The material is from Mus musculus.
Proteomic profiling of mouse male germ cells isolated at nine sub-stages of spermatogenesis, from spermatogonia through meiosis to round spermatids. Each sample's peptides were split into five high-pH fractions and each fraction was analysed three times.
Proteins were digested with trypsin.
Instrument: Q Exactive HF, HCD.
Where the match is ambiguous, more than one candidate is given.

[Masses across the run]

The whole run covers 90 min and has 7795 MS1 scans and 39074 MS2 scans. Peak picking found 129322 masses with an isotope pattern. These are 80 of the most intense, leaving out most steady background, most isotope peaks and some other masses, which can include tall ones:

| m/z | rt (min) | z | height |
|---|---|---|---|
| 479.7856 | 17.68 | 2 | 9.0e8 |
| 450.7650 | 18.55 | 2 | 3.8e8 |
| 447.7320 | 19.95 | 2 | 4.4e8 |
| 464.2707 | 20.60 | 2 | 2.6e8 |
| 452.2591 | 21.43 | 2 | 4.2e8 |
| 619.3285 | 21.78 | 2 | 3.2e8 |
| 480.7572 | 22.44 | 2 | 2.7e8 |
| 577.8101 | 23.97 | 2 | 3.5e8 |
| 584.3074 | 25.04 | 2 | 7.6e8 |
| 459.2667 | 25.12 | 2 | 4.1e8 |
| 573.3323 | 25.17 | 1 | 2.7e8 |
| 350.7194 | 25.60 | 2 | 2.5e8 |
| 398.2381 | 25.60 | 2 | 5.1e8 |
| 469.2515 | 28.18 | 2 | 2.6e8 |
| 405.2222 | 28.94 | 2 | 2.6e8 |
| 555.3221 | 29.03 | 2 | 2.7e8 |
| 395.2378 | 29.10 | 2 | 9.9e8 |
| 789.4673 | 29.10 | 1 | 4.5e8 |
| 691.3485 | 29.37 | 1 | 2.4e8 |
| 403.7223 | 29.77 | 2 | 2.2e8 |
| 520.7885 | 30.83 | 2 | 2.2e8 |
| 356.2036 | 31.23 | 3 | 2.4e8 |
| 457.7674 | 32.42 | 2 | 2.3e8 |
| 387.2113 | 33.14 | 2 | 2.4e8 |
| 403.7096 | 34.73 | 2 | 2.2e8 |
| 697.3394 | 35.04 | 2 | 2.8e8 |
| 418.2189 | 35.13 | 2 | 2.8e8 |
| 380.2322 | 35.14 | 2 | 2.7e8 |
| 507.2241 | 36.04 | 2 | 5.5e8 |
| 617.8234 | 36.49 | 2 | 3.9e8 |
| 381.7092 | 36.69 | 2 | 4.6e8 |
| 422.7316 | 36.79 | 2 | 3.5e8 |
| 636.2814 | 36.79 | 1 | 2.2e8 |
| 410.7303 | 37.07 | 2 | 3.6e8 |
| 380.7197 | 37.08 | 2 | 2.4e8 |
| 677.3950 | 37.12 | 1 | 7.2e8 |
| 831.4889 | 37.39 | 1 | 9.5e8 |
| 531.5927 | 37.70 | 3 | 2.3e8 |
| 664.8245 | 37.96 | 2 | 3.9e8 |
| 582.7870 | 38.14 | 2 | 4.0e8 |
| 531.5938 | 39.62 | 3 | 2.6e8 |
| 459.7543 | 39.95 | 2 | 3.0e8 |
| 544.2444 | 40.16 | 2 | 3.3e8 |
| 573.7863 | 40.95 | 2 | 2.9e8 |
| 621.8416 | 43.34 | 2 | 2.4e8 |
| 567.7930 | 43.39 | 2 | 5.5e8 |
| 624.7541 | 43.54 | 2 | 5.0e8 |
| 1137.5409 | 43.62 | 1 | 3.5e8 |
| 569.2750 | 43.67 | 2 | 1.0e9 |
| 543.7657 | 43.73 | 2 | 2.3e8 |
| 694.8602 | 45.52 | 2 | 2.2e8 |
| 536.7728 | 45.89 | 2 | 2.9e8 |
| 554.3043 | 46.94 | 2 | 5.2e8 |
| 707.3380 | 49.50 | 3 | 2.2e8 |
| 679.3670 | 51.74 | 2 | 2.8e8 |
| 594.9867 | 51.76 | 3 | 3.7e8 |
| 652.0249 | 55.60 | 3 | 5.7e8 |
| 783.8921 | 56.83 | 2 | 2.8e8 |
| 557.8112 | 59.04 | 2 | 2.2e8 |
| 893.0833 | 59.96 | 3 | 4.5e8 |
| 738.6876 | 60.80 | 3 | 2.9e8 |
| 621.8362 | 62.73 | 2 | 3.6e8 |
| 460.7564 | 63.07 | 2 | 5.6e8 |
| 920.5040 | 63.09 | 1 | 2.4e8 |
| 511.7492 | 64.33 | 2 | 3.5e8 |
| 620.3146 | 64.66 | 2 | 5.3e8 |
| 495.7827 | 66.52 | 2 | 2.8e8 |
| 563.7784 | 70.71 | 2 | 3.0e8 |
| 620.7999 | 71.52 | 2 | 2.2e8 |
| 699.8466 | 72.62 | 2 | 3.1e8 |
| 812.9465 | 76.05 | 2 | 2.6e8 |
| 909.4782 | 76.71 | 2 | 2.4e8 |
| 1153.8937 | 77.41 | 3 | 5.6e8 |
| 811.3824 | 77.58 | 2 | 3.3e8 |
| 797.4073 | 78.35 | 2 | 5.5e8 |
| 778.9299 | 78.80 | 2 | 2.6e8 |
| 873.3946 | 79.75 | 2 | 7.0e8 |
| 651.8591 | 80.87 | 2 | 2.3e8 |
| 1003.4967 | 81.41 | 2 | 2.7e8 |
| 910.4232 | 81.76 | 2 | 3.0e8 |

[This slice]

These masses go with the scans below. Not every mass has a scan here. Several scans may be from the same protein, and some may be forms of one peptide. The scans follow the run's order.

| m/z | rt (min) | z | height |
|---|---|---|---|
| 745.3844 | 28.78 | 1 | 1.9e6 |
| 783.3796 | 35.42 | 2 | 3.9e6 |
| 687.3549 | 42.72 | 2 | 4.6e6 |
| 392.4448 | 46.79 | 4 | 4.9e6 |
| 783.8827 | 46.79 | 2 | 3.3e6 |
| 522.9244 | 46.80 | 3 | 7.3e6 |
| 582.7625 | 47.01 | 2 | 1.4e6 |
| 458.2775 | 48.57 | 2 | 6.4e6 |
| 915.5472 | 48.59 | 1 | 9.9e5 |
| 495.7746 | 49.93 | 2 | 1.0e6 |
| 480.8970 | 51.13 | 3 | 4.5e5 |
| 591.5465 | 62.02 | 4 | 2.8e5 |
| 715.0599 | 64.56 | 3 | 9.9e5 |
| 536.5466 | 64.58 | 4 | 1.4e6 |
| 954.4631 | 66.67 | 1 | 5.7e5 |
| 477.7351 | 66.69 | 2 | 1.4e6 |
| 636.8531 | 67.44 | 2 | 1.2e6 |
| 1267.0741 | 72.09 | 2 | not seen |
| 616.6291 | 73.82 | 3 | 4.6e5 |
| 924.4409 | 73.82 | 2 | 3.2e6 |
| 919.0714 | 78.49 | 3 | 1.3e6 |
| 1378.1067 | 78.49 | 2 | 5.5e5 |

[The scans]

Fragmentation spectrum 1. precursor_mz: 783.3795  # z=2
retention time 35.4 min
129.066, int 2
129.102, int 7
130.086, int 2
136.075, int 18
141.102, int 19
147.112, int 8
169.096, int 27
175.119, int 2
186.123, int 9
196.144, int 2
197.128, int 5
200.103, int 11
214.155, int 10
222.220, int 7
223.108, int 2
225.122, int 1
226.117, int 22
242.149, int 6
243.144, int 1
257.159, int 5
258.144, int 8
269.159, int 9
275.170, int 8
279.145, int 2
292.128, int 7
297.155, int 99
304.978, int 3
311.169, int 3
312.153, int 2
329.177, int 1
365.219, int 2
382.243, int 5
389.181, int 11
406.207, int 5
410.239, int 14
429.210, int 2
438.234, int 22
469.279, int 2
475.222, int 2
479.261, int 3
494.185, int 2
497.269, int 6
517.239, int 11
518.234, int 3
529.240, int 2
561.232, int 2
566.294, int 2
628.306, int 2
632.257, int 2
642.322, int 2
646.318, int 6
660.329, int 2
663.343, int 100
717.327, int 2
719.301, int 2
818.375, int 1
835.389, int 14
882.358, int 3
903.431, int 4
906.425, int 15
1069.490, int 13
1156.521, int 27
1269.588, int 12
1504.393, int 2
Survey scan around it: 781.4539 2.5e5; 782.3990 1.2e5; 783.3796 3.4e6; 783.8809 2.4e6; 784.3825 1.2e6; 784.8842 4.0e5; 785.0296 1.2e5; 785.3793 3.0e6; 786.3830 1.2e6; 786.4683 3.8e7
Fragment annotation: [(147.112, "y1 +K"), (275.170, "y2 +Q"), (438.234, "y3 +Y"), (566.294, "y4 +Q"), (663.343, "y5 +P"), (835.389, "y7 +GD"), (906.425, "y8 +A"), (1069.490, "y9 +Y"), (1156.521, "y10 +S"), (169.096, "b2 +PA"), (297.155, "b3 +Q"), (410.239, "b4 +L"), (497.269, "b5 +S"), (660.329, "b6 +Y"), (129.102, "y1-H2O"), (130.086, "y1-NH3"), (257.159, "y2-H2O"), (258.144, "y2-NH3"), (646.318, "y5-NH3"), (279.145, "b3-H2O"), (479.261, "b5-H2O"), (642.322, "b6-H2O"), (141.102, "a2"), (269.159, "a3"), (382.243, "a4"), (129.066, "internal-AG"), (200.103, "internal-AQ"), (214.155, "internal-QL-CO"), (226.117, "internal-PQ"), (242.149, "internal-QL"), (292.128, "internal-QY"), (389.181, "internal-PQY"), (517.239, "internal-PQYQ"), (136.075, "imm Y")]
Peptide matches:
1) PAQLSYAGDPQYQK [99%]
Protein: Ribonuclease 3 (Drosha, Q5HZJ0)

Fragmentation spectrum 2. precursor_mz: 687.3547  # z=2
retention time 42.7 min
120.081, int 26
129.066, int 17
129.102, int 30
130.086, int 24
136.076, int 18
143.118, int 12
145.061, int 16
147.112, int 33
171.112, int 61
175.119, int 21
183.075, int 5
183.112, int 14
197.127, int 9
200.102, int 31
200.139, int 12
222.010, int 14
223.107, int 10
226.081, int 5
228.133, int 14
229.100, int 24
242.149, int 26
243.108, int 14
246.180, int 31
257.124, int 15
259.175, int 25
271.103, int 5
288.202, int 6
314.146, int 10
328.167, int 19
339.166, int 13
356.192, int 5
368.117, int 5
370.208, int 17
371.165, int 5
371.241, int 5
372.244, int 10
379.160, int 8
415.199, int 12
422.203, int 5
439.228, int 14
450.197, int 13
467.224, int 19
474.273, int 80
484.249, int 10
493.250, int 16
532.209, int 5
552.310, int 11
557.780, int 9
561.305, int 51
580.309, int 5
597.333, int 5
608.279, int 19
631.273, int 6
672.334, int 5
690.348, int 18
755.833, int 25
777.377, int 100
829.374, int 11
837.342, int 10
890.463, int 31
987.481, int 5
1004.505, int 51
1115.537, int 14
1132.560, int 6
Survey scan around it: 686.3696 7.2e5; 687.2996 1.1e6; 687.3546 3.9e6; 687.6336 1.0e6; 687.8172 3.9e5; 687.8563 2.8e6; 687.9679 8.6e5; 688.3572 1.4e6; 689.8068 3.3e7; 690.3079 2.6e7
Fragment annotation: [(147.112, "y1 +K"), (246.180, "y2 +V"), (474.273, "y4 +PM"), (561.305, "y5 +S"), (690.348, "y6 +E"), (777.377, "y7 +S"), (890.463, "y8 +L"), (1004.505, "y9 +N"), (1132.560, "y10 +Q"), (171.112, "b2 +LG"), (242.149, "b3 +A"), (370.208, "b4 +Q"), (484.249, "b5 +N"), (597.333, "b6 +L"), (129.102, "y1-H2O"), (130.086, "y1-NH3"), (672.334, "y6-H2O"), (987.481, "y9-NH3"), (1115.537, "y10-NH3"), (557.780, "y10-H2O++"), (467.224, "b5-NH3"), (580.309, "b6-NH3"), (143.118, "a2"), (129.066, "internal-GA"), (200.102, "internal-AQ"), (200.139, "internal-NL-CO"), (228.133, "internal-NL"), (229.100, "internal-PM"), (243.108, "internal-QN"), (257.124, "internal-GAQ"), (314.146, "internal-AQN"), (328.167, "internal-PMV"), (356.192, "internal-QNL"), (371.165, "internal-GAQN"), (415.199, "internal-SPMV")]
Peptide matches:
1) LGAQNLSESPMVK [99%]
Protein: Parkinson disease protein 7 homolog (Park7, Q99LX0)

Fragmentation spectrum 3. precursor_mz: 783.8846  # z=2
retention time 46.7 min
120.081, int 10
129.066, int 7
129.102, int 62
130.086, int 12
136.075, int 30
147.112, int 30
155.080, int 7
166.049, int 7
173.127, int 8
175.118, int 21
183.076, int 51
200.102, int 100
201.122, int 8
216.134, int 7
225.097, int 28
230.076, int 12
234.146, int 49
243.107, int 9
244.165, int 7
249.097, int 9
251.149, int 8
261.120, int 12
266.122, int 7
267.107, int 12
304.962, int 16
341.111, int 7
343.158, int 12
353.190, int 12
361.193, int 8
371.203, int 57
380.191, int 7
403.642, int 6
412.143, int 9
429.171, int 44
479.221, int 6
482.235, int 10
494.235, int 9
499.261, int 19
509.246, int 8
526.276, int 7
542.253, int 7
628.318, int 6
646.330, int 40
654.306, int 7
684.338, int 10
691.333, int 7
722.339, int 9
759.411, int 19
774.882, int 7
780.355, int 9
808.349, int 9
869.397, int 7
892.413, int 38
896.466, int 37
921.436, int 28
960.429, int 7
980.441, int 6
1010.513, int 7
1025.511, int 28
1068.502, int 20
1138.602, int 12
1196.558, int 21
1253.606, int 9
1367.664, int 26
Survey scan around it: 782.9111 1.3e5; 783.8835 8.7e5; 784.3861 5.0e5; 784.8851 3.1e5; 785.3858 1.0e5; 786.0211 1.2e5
Fragment annotation: [(147.112, "y1 +K"), (234.146, "y2 +S"), (371.203, "y3 +H"), (499.261, "y4 +Q"), (646.330, "y5 +F"), (759.411, "y6 +L"), (896.466, "y7 +H"), (1025.511, "y8 +E"), (1138.602, "y9 +I"), (1253.606, "y10 +D"), (1367.664, "y11 +N"), (684.338, "y11++"), (200.102, "b2 +AQ"), (429.171, "b4 +ND"), (542.253, "b5 +I"), (808.349, "b7 +EH"), (921.436, "b8 +L"), (1068.502, "b9 +F"), (1196.558, "b10 +Q"), (129.102, "y1-H2O"), (130.086, "y1-NH3"), (216.134, "y2-H2O"), (353.190, "y3-H2O"), (482.235, "y4-NH3"), (628.318, "y5-H2O"), (183.076, "b2-NH3"), (412.143, "b4-NH3"), (780.355, "a7"), (774.882, "precursor-H2O++"), (225.097, "internal-HS"), (230.076, "internal-ND"), (243.107, "internal-QN"), (249.097, "internal-EH-H2O"), (251.149, "internal-HL"), (266.122, "internal-QH"), (267.107, "internal-EH"), (343.158, "internal-NDI"), (380.191, "internal-IEH"), (526.276, "internal-HLFQ"), (120.081, "imm F")]
Peptide matches:
1) AQNDIEHLFQHSK [99%]
Protein: Protein CIP2A (Cip2a, Q8BWY9)

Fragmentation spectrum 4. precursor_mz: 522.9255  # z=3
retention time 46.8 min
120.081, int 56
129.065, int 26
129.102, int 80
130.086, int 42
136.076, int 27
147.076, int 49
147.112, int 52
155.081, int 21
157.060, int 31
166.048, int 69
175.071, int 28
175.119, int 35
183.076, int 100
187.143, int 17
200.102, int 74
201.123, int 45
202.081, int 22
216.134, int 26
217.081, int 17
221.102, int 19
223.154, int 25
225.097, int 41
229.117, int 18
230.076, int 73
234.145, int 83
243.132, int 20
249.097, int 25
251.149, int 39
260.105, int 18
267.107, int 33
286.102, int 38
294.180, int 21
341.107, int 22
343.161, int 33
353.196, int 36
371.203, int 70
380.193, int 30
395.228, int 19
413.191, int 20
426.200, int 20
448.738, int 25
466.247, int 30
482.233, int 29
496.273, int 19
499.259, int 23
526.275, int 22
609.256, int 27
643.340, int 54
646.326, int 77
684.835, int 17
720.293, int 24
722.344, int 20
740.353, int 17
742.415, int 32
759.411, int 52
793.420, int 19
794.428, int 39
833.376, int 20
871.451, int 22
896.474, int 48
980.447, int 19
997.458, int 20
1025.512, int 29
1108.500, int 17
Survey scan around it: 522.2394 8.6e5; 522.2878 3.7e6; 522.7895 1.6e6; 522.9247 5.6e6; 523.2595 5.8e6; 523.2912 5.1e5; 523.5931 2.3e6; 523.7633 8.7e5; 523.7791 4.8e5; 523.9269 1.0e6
The same neutral mass as scan 3, in a different charge state and at about the same time. Shared peaks include that scan's y1, y2, y3, y4, y5, y6, y7 and y8.
Fragment annotation: [(147.112, "y1 +K"), (234.145, "y2 +S"), (371.203, "y3 +H"), (499.259, "y4 +Q"), (646.326, "y5 +F"), (759.411, "y6 +L"), (896.474, "y7 +H"), (448.738, "y7++"), (1025.512, "y8 +E"), (200.102, "b2 +AQ"), (129.102, "y1-H2O"), (130.086, "y1-NH3"), (216.134, "y2-H2O"), (353.196, "y3-H2O"), (482.233, "y4-NH3"), (183.076, "b2-NH3"), (343.161, "internal-NDI"), (380.193, "internal-IEH"), (413.191, "internal-FQH"), (526.275, "internal-HLFQ"), (120.081, "imm F")]
Peptide matches:
1) AQNDIEHLFQHSK [99%]
Protein: Protein CIP2A (Cip2a, Q8BWY9)

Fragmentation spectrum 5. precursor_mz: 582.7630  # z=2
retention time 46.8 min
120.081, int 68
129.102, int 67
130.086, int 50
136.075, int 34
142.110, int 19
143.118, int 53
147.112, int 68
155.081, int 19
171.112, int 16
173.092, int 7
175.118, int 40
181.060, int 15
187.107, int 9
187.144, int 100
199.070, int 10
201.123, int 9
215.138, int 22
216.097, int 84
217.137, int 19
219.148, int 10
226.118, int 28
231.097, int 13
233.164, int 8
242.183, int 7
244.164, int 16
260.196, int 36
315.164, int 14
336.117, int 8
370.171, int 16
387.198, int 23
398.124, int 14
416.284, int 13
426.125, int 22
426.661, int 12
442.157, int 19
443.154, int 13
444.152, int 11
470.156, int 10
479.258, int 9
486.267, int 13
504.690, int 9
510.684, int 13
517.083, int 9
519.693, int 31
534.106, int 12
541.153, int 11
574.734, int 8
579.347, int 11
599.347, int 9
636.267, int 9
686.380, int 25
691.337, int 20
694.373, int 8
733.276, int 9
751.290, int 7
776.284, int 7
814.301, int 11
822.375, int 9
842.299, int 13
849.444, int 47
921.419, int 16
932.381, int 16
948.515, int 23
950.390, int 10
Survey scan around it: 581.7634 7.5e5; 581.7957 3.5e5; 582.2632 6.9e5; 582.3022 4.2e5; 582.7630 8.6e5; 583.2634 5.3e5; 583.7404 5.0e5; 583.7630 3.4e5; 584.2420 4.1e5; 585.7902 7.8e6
Fragment annotation: none
Peptide matches: unidentified

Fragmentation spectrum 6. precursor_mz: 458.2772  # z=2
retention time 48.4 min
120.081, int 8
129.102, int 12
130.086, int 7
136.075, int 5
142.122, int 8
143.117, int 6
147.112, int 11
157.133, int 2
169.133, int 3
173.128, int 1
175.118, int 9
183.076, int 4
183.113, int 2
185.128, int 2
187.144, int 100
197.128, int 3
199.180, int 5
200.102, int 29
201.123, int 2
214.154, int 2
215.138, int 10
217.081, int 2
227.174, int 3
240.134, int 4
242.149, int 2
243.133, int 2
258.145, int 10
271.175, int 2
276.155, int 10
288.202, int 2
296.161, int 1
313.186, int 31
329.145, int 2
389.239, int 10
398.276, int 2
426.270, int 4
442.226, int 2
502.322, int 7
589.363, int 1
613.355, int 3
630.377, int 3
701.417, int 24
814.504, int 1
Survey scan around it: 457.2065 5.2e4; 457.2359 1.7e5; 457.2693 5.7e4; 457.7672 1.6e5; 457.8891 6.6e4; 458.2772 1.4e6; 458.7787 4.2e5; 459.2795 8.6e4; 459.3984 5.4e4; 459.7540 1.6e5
Fragment annotation: [(147.112, "y1 +K"), (276.155, "y2 +E"), (389.239, "y3 +I"), (502.322, "y4 +L"), (630.377, "y5 +Q"), (701.417, "y6 +A"), (814.504, "y7 +I"), (215.138, "b2 +TI"), (129.102, "y1-H2O"), (130.086, "y1-NH3"), (258.145, "y2-H2O"), (613.355, "y5-NH3"), (197.128, "b2-H2O"), (187.144, "a2"), (157.133, "internal-IA-CO"), (185.128, "internal-IA"), (199.180, "internal-LI-CO"), (200.102, "internal-AQ"), (214.154, "internal-QL-CO"), (227.174, "internal-LI"), (242.149, "internal-QL"), (243.133, "internal-IE"), (313.186, "internal-IAQ"), (426.270, "internal-IAQL")]
Peptide matches:
1) TIAQLIEK [99%]
Protein: Protein CIP2A (Cip2a, Q8BWY9)

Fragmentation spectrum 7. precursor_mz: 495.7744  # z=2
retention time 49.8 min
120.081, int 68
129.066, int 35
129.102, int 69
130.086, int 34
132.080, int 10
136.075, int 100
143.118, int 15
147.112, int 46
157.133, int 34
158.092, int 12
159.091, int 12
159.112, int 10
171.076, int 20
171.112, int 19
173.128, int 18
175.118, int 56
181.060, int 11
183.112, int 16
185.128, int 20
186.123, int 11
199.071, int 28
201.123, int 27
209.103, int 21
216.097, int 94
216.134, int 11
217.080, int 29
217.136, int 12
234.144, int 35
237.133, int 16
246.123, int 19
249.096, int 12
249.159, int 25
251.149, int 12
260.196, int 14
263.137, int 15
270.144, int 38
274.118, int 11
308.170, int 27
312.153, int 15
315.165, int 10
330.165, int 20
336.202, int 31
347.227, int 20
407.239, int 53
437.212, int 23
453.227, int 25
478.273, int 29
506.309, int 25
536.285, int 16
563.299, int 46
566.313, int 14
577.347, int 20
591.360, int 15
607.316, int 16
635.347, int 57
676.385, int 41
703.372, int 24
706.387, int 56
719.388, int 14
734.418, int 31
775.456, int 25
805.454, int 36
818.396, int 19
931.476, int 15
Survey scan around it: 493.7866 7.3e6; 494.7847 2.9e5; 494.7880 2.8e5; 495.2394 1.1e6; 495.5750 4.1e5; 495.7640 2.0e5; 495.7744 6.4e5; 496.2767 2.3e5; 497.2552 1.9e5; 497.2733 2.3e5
Fragment annotation: [(147.112, "y1 +K"), (234.144, "y2 +S"), (347.227, "y3 +L"), (563.299, "y5 +SE"), (676.385, "y6 +L"), (775.456, "y7 +V"), (216.097, "b2 +TN"), (315.165, "b3 +V"), (129.102, "y1-H2O"), (130.086, "y1-NH3"), (216.134, "y2-H2O"), (199.071, "b2-NH3"), (312.153, "internal-LSE-H2O"), (330.165, "internal-LSE")]
Peptide matches:
1) TNVLSELSK [99%]
Protein: Centrosomal protein POC5 (Poc5, Q9DBS8)

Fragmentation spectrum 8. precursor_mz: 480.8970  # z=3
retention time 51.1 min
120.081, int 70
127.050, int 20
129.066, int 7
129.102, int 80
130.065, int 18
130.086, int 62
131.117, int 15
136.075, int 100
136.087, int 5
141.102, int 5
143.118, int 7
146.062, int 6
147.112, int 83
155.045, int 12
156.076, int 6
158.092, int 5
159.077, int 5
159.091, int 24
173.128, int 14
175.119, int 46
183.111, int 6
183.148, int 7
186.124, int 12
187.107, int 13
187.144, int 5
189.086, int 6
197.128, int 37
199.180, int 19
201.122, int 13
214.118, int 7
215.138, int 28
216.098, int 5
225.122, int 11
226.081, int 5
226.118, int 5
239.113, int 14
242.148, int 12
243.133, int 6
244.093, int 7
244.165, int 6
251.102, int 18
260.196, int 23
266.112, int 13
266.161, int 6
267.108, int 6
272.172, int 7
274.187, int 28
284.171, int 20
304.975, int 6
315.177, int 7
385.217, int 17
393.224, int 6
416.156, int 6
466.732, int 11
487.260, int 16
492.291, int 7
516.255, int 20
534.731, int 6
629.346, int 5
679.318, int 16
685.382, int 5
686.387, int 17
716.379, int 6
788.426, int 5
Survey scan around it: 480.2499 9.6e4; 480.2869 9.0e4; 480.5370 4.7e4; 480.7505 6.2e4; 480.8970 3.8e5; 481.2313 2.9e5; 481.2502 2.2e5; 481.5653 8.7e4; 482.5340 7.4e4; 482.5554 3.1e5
Fragment annotation: [(147.112, "y1 +K"), (284.171, "y2 +H"), (385.217, "y3 +T"), (516.255, "y4 +M"), (679.318, "y5 +Y"), (243.133, "b2 +EL"), (129.102, "y1-H2O"), (130.086, "y1-NH3"), (266.161, "y2-H2O"), (225.122, "b2-H2O"), (215.138, "a2"), (136.075, "imm Y")]
Peptide matches:
1) ELLQDYYMTHK [99%]
Protein: Zinc fingers and homeoboxes protein 3 (Zhx3, Q8C0Q2)
Apparently also in the isolation window: EGPLLSESHVAFR, charge 3, m/z 481.25; its peaks: y1 175.119, y3 393.224, y4 492.291, y5 629.346, y6 716.379

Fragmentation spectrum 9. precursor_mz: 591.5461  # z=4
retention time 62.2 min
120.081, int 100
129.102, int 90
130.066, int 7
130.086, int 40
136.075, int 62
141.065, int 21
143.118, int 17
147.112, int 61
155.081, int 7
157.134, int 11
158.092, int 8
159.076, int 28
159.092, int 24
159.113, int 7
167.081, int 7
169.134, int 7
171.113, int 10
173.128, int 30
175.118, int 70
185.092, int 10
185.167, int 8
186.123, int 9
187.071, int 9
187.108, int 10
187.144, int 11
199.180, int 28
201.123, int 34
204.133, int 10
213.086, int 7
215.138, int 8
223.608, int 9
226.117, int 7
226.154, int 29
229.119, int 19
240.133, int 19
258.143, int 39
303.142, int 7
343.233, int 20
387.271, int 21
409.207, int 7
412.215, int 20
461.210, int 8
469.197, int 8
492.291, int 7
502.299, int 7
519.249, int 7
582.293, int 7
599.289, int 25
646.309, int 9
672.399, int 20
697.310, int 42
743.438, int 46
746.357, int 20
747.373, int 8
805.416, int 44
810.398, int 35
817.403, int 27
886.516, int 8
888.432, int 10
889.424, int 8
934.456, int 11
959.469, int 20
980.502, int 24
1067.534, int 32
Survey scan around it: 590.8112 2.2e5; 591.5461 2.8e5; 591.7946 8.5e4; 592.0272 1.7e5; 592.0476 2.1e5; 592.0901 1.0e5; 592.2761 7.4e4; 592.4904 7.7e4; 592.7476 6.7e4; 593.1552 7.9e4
Fragment annotation: [(175.118, "y1 +R"), (805.416, "y7"), (934.456, "y8 +E"), (646.309, "y12++"), (599.289, "b5"), (746.357, "b6 +F"), (817.403, "b7 +A"), (409.207, "b7++"), (888.432, "b8 +A"), (959.469, "b9 +A"), (158.092, "y1-NH3"), (412.215, "internal-GKEP"), (120.081, "imm F")]
Peptide matches:
1) RQQEGFAAALGDGKEPEGIFSR [90%]
Protein: Large ribosomal subunit protein bL20m (Mrpl20, Q9CQL4)

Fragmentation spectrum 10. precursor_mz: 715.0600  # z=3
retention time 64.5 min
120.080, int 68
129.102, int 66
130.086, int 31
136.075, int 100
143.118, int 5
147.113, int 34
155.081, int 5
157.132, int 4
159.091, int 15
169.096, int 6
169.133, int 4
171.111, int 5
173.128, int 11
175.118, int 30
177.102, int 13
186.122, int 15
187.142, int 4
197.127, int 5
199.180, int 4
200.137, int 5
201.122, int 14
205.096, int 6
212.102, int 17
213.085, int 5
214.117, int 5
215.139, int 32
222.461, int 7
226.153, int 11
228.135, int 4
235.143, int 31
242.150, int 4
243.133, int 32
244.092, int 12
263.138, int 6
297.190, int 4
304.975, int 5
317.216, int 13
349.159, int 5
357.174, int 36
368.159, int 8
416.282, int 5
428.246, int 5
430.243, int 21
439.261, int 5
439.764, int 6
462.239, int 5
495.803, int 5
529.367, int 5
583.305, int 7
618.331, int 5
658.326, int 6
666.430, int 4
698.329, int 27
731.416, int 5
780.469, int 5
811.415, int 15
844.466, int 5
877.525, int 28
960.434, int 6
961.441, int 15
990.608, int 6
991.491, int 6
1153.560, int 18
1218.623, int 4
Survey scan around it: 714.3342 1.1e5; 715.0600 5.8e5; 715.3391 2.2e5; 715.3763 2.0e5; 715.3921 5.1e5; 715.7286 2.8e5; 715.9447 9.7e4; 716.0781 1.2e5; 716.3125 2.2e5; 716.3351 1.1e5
Fragment annotation: [(147.113, "y1 +K"), (317.216, "y3 +GL"), (416.282, "y4 +V"), (529.367, "y5 +L"), (666.430, "y6 +H"), (780.469, "y7 +N"), (877.525, "y8 +P"), (439.261, "y8++"), (990.608, "y9 +L"), (495.803, "y9++"), (844.466, "y15++"), (243.133, "b2 +LE"), (357.174, "b3 +N"), (1153.560, "b10"), (129.102, "y1-H2O"), (130.086, "y1-NH3"), (200.137, "y4-NH3++"), (215.139, "a2"), (349.159, "internal-PNH"), (462.239, "internal-LPNH"), (583.305, "internal-PKEDL"), (618.331, "internal-PNHLVG"), (698.329, "internal-PKEDLD"), (439.764, "y8++ 13C")]
Peptide matches:
1) LENVPKEDLDLPNHLVGLK [99%]
Protein: DNA polymerase epsilon catalytic subunit A (Pole, Q9WVF7)

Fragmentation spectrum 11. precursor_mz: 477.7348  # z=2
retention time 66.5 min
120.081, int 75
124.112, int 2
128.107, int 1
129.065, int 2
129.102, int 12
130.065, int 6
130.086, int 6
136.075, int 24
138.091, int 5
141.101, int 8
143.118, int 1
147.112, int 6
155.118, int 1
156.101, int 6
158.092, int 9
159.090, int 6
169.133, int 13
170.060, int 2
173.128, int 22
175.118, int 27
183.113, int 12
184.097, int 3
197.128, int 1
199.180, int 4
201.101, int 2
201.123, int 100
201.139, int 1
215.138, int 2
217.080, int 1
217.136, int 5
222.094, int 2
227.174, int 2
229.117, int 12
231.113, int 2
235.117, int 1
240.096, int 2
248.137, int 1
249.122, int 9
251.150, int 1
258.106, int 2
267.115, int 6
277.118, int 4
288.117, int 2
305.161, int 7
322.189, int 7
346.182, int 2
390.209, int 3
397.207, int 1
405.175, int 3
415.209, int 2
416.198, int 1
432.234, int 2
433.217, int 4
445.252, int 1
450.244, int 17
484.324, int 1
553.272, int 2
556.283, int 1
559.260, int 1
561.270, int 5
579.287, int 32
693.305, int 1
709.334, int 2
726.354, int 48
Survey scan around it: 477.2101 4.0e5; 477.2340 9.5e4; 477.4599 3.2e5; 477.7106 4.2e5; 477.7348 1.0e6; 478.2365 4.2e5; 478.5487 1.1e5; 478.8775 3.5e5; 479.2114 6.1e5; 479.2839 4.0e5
Fragment annotation: [(175.118, "y1 +R"), (322.189, "y2 +F"), (450.244, "y3 +Q"), (579.287, "y4 +E"), (726.354, "y5 +F"), (229.117, "b2 +DL"), (158.092, "y1-NH3"), (305.161, "y2-NH3"), (432.234, "y3-H2O"), (433.217, "y3-NH3"), (709.334, "y5-NH3"), (201.123, "a2"), (240.096, "internal-EQ-H2O"), (249.122, "internal-FE-CO"), (258.106, "internal-EQ"), (277.118, "internal-FE"), (405.175, "internal-FEQ"), (120.081, "imm F")]
Peptide matches:
1) DLFEQFR [99%]
Protein: Dymeclin (Dym, Q8CHY3)

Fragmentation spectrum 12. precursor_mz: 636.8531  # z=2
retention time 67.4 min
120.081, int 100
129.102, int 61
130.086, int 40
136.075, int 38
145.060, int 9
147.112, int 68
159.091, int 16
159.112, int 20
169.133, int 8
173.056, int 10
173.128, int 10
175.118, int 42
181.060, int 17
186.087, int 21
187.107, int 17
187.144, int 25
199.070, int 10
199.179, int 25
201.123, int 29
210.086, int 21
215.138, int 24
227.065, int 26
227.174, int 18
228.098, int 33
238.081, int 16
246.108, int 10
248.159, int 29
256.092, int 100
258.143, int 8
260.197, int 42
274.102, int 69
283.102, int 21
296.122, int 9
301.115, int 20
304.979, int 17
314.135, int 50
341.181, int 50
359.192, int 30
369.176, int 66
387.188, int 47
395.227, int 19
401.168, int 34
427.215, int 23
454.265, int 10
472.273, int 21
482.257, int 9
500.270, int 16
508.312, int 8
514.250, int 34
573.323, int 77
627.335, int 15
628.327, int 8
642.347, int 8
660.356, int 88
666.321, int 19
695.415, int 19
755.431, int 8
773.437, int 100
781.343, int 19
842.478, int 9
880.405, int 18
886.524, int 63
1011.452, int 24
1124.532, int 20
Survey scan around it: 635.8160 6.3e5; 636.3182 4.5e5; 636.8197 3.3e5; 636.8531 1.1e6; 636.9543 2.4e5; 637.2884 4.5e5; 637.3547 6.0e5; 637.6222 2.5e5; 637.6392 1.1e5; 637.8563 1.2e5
Fragment annotation: [(147.112, "y1 +K"), (260.197, "y2 +I"), (573.323, "y5 +PTD"), (660.356, "y6 +S"), (773.437, "y7 +L"), (886.524, "y8 +I"), (173.056, "b2 +N(deam)G"), (274.102, "b3 +T"), (387.188, "b4 +L"), (500.270, "b5 +I"), (129.102, "y1-H2O"), (130.086, "y1-NH3"), (642.347, "y6-H2O"), (755.431, "y7-H2O"), (256.092, "b3-H2O"), (369.176, "b4-H2O"), (482.257, "b5-H2O"), (145.060, "a2"), (246.108, "a3"), (359.192, "a4"), (472.273, "a5"), (173.128, "internal-LS-CO"), (187.144, "internal-TL-CO"), (199.179, "internal-LI-CO"), (201.123, "internal-LS"), (215.138, "internal-TL"), (227.174, "internal-LI"), (296.122, "internal-PTD-H2O"), (314.135, "internal-PTD"), (401.168, "internal-SPTD"), (427.215, "internal-PTDI")]
Peptide matches:
1) N(deam)GTLILSPTDIK [99%]
Protein: 40S small subunit processome assembly factor 1 (Fsaf1, Q8CIL4)

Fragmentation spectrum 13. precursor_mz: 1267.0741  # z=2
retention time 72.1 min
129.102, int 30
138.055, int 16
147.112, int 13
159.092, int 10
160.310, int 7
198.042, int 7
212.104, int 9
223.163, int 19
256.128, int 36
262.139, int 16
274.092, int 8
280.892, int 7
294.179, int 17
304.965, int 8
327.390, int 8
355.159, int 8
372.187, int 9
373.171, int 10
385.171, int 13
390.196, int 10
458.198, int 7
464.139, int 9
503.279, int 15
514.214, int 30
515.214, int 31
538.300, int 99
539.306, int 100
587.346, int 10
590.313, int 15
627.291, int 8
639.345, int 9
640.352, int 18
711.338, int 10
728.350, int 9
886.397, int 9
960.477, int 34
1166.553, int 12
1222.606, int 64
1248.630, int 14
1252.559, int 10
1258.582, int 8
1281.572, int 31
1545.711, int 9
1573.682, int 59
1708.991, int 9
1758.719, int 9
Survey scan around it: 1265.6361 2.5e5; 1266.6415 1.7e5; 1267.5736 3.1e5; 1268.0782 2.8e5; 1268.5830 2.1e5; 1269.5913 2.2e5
Fragment annotation: [(147.112, "y1 +K"), (262.139, "y2 +D"), (390.196, "y3 +Q"), (503.279, "y4 +L"), (590.313, "y5 +S"), (960.477, "y8 +PSW"), (1166.553, "b9"), (1281.572, "b10 +D"), (1573.682, "b12 +YE"), (129.102, "y1-H2O"), (372.187, "y3-H2O"), (373.171, "y3-NH3"), (159.092, "imm W")]
Peptide matches:
1) FREFLETQDDYEPSWSLQDK [90%]
Protein: ADP-ribosylation factor GTPase-activating protein 1 (Arfgap1, Q9EPJ9)

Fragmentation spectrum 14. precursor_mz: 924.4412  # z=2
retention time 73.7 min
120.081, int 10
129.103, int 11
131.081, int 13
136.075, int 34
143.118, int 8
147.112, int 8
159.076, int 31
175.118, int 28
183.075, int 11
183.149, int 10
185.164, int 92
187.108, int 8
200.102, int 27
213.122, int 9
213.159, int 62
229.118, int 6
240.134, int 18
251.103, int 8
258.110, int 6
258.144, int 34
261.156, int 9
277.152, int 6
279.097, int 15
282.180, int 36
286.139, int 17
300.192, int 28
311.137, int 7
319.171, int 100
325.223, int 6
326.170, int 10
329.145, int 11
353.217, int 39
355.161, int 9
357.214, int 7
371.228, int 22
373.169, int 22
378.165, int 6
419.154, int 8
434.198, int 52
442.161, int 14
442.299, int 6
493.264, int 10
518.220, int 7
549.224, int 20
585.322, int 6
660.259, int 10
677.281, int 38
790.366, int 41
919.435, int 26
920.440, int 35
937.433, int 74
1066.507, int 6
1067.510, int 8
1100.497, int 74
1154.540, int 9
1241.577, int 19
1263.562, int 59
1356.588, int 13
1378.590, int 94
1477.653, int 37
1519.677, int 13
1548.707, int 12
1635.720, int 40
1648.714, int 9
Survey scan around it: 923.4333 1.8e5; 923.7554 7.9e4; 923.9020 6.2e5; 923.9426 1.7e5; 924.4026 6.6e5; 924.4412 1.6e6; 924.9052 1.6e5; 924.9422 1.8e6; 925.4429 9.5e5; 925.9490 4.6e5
Fragment annotation: [(175.118, "y1 +R"), (319.171, "y3 +GS"), (434.198, "y4 +D"), (549.224, "y5 +D"), (677.281, "y6 +Q"), (790.366, "y7 +I"), (937.433, "y8 +F"), (1100.497, "y9 +Y"), (1263.562, "y10 +Y"), (1378.590, "y11 +D"), (1477.653, "y12 +V"), (1635.720, "y14 +SA"), (213.159, "b2 +LV"), (300.192, "b3 +S"), (371.228, "b4 +A"), (585.322, "b6 +VD"), (660.259, "y6-NH3"), (282.180, "b3-H2O"), (353.217, "b4-H2O"), (185.164, "a2"), (131.081, "internal-SA-CO"), (159.076, "internal-SA"), (187.108, "internal-VS"), (240.134, "internal-VSA-H2O"), (251.103, "internal-DY-CO"), (258.144, "internal-VSA"), (279.097, "internal-DY"), (286.139, "internal-AVD"), (311.137, "internal-YF"), (357.214, "internal-VSAV"), (373.169, "internal-SAVD"), (378.165, "internal-VDY"), (442.161, "internal-DYY"), (120.081, "imm F"), (136.075, "imm Y")]
Peptide matches:
1) LVSAVDYYFIQDDGSR [99%]
Protein: DNA polymerase epsilon catalytic subunit A (Pole, Q9WVF7)

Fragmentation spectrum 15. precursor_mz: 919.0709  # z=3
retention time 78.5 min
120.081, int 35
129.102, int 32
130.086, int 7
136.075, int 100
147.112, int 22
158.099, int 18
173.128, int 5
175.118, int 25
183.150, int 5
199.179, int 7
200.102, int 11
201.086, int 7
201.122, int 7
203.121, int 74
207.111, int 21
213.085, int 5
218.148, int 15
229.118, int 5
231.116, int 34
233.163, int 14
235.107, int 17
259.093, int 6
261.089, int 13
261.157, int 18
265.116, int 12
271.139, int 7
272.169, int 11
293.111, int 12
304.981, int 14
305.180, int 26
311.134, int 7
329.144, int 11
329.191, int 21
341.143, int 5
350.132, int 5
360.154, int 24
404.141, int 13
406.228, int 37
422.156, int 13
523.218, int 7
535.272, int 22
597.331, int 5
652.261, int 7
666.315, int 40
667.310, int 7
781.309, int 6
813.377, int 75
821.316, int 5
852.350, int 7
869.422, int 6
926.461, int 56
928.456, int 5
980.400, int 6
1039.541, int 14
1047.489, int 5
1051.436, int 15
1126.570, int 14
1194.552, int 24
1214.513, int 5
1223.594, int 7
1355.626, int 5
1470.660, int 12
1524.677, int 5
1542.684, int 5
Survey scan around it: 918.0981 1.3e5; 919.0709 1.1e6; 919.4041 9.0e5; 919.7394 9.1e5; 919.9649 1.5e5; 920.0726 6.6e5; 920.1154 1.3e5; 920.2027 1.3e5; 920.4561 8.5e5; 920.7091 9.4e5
Fragment annotation: [(147.112, "y1 +K"), (218.148, "y2 +A"), (305.180, "y3 +S"), (406.228, "y4 +T"), (535.272, "y5 +E"), (666.315, "y6 +M"), (813.377, "y7 +F"), (926.461, "y8 +L"), (1039.541, "y9 +L"), (1126.570, "y10 +S"), (1355.626, "y12 +DN"), (1470.660, "y13 +D"), (231.116, "b2 +MV"), (360.154, "b3 +E"), (523.218, "b4 +Y"), (652.261, "b5 +E"), (781.309, "b6 +E"), (852.350, "b7 +A"), (980.400, "b8 +Q"), (1051.436, "b9 +A"), (1214.513, "b10 +Y"), (129.102, "y1-H2O"), (130.086, "y1-NH3"), (201.122, "y2-NH3"), (1223.594, "y11-NH3"), (1524.677, "y14-NH3"), (203.121, "a2"), (200.102, "internal-AQ"), (201.086, "internal-EA"), (207.111, "internal-AY-CO"), (229.118, "internal-VE"), (233.163, "internal-LF-CO"), (235.107, "internal-AY"), (259.093, "internal-EE"), (261.089, "internal-ME"), (261.157, "internal-LF"), (265.116, "internal-EY-CO"), (271.139, "internal-AQA"), (293.111, "internal-EY"), (311.134, "internal-EAQ-H2O"), (329.144, "internal-EAQ"), (350.132, "internal-YAD"), (404.141, "internal-EYE-H2O"), (422.156, "internal-EYE"), (120.081, "imm F"), (136.075, "imm Y")]
Peptide matches:
1) MVEYEEAQAYADDNSLLFMETSAK [99%]
Protein: Ras-related protein Rab-5B (Rab5b, P61021)

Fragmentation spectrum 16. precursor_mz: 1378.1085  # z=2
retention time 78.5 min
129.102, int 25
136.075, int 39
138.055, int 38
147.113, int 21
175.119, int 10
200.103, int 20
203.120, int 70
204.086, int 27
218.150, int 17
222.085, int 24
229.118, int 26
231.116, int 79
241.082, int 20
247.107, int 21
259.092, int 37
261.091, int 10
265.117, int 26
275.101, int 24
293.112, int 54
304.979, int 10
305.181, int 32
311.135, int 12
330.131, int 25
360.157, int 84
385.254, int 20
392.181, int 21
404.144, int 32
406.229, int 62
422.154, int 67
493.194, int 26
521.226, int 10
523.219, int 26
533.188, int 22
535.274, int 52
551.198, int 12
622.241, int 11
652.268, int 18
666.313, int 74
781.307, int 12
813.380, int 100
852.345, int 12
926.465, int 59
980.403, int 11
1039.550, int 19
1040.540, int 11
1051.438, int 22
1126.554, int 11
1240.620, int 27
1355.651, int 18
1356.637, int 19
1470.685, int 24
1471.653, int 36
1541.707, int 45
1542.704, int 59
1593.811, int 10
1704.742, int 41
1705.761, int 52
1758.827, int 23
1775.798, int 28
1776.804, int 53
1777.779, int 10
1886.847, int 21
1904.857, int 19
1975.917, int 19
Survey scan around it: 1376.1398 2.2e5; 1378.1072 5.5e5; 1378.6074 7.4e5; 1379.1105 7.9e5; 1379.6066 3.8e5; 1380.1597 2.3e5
The same neutral mass as scan 15, at another charge and at about the same time. Shared peaks include scan 15's y4, y5, y6, y7, y8, y9, y12 and y13.
Fragment annotation: [(147.113, "y1 +K"), (218.150, "y2 +A"), (305.181, "y3 +S"), (406.229, "y4 +T"), (535.274, "y5 +E"), (666.313, "y6 +M"), (813.380, "y7 +F"), (926.465, "y8 +L"), (1039.550, "y9 +L"), (1240.620, "y11 +NS"), (1355.651, "y12 +D"), (1470.685, "y13 +D"), (1541.707, "y14 +A"), (1775.798, "y16 +AY"), (231.116, "b2 +MV"), (360.157, "b3 +E"), (523.219, "b4 +Y"), (652.268, "b5 +E"), (781.307, "b6 +E"), (852.345, "b7 +A"), (980.403, "b8 +Q"), (1051.438, "b9 +A"), (129.102, "y1-H2O"), (1886.847, "y17-NH3"), (203.120, "a2"), (200.103, "internal-AQ"), (229.118, "internal-VE"), (241.082, "internal-EE-H2O"), (259.092, "internal-EE"), (261.091, "internal-ME"), (265.117, "internal-EY-CO"), (275.101, "internal-EY-H2O"), (293.112, "internal-EY"), (330.131, "internal-EEA"), (392.181, "internal-VEY"), (404.144, "internal-EYE-H2O"), (422.154, "internal-EYE"), (493.194, "internal-YEEA"), (521.226, "internal-VEYE"), (551.198, "internal-EYEE"), (136.075, "imm Y"), (1542.704, "y14 13C"), (1776.804, "y16 13C")]
Peptide matches:
1) MVEYEEAQAYADDNSLLFMETSAK [99%]
Protein: Ras-related protein Rab-5B (Rab5b, P61021)

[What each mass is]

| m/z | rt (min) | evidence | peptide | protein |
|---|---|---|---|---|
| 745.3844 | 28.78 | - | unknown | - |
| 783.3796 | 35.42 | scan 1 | PAQLSYAGDPQYQK | Drosha |
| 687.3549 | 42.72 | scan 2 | LGAQNLSESPMVK | Park7 |
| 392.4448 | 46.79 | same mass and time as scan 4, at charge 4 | AQNDIEHLFQHSK | Cip2a |
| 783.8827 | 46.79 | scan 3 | AQNDIEHLFQHSK | Cip2a |
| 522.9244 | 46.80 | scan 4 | AQNDIEHLFQHSK | Cip2a |
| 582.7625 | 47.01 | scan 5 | unknown | - |
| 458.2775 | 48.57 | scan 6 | TIAQLIEK | Cip2a |
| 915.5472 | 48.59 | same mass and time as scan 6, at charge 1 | TIAQLIEK | Cip2a |
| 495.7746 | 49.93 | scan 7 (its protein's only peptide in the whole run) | TNVLSELSK | Poc5 (rests on one peptide) |
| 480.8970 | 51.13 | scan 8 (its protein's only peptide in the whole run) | ELLQDYYMTHK | Zhx3 (rests on one peptide) |
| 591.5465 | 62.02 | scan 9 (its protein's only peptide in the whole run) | RQQEGFAAALGDGKEPEGIFSR | Mrpl20 (rests on one peptide) |
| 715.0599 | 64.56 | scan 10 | LENVPKEDLDLPNHLVGLK | Pole |
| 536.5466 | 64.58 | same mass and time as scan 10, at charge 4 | LENVPKEDLDLPNHLVGLK | Pole |
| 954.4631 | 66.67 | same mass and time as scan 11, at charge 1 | DLFEQFR | Dym |
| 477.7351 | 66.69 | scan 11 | DLFEQFR | Dym |
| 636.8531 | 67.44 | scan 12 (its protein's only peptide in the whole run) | N(deam)GTLILSPTDIK | Fsaf1 (rests on one peptide) |
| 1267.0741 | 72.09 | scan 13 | FREFLETQDDYEPSWSLQDK | Arfgap1 |
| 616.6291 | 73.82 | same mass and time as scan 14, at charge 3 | LVSAVDYYFIQDDGSR | Pole |
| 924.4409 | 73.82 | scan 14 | LVSAVDYYFIQDDGSR | Pole |
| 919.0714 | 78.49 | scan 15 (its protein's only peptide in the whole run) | MVEYEEAQAYADDNSLLFMETSAK | Rab5b (rests on one peptide) |
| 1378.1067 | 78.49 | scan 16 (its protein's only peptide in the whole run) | MVEYEEAQAYADDNSLLFMETSAK | Rab5b (rests on one peptide) |

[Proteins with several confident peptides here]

- Scans 3, 4 and 6: 2 peptides of Protein CIP2A (Cip2a, Q8BWY9). These scans cover residues 705-717 and 778-785 of its 907 residues.
- Scans 10 and 14: 2 peptides of DNA polymerase epsilon catalytic subunit A (Pole, Q9WVF7). These scans cover residues 78-93 and 131-149 of its 2283 residues.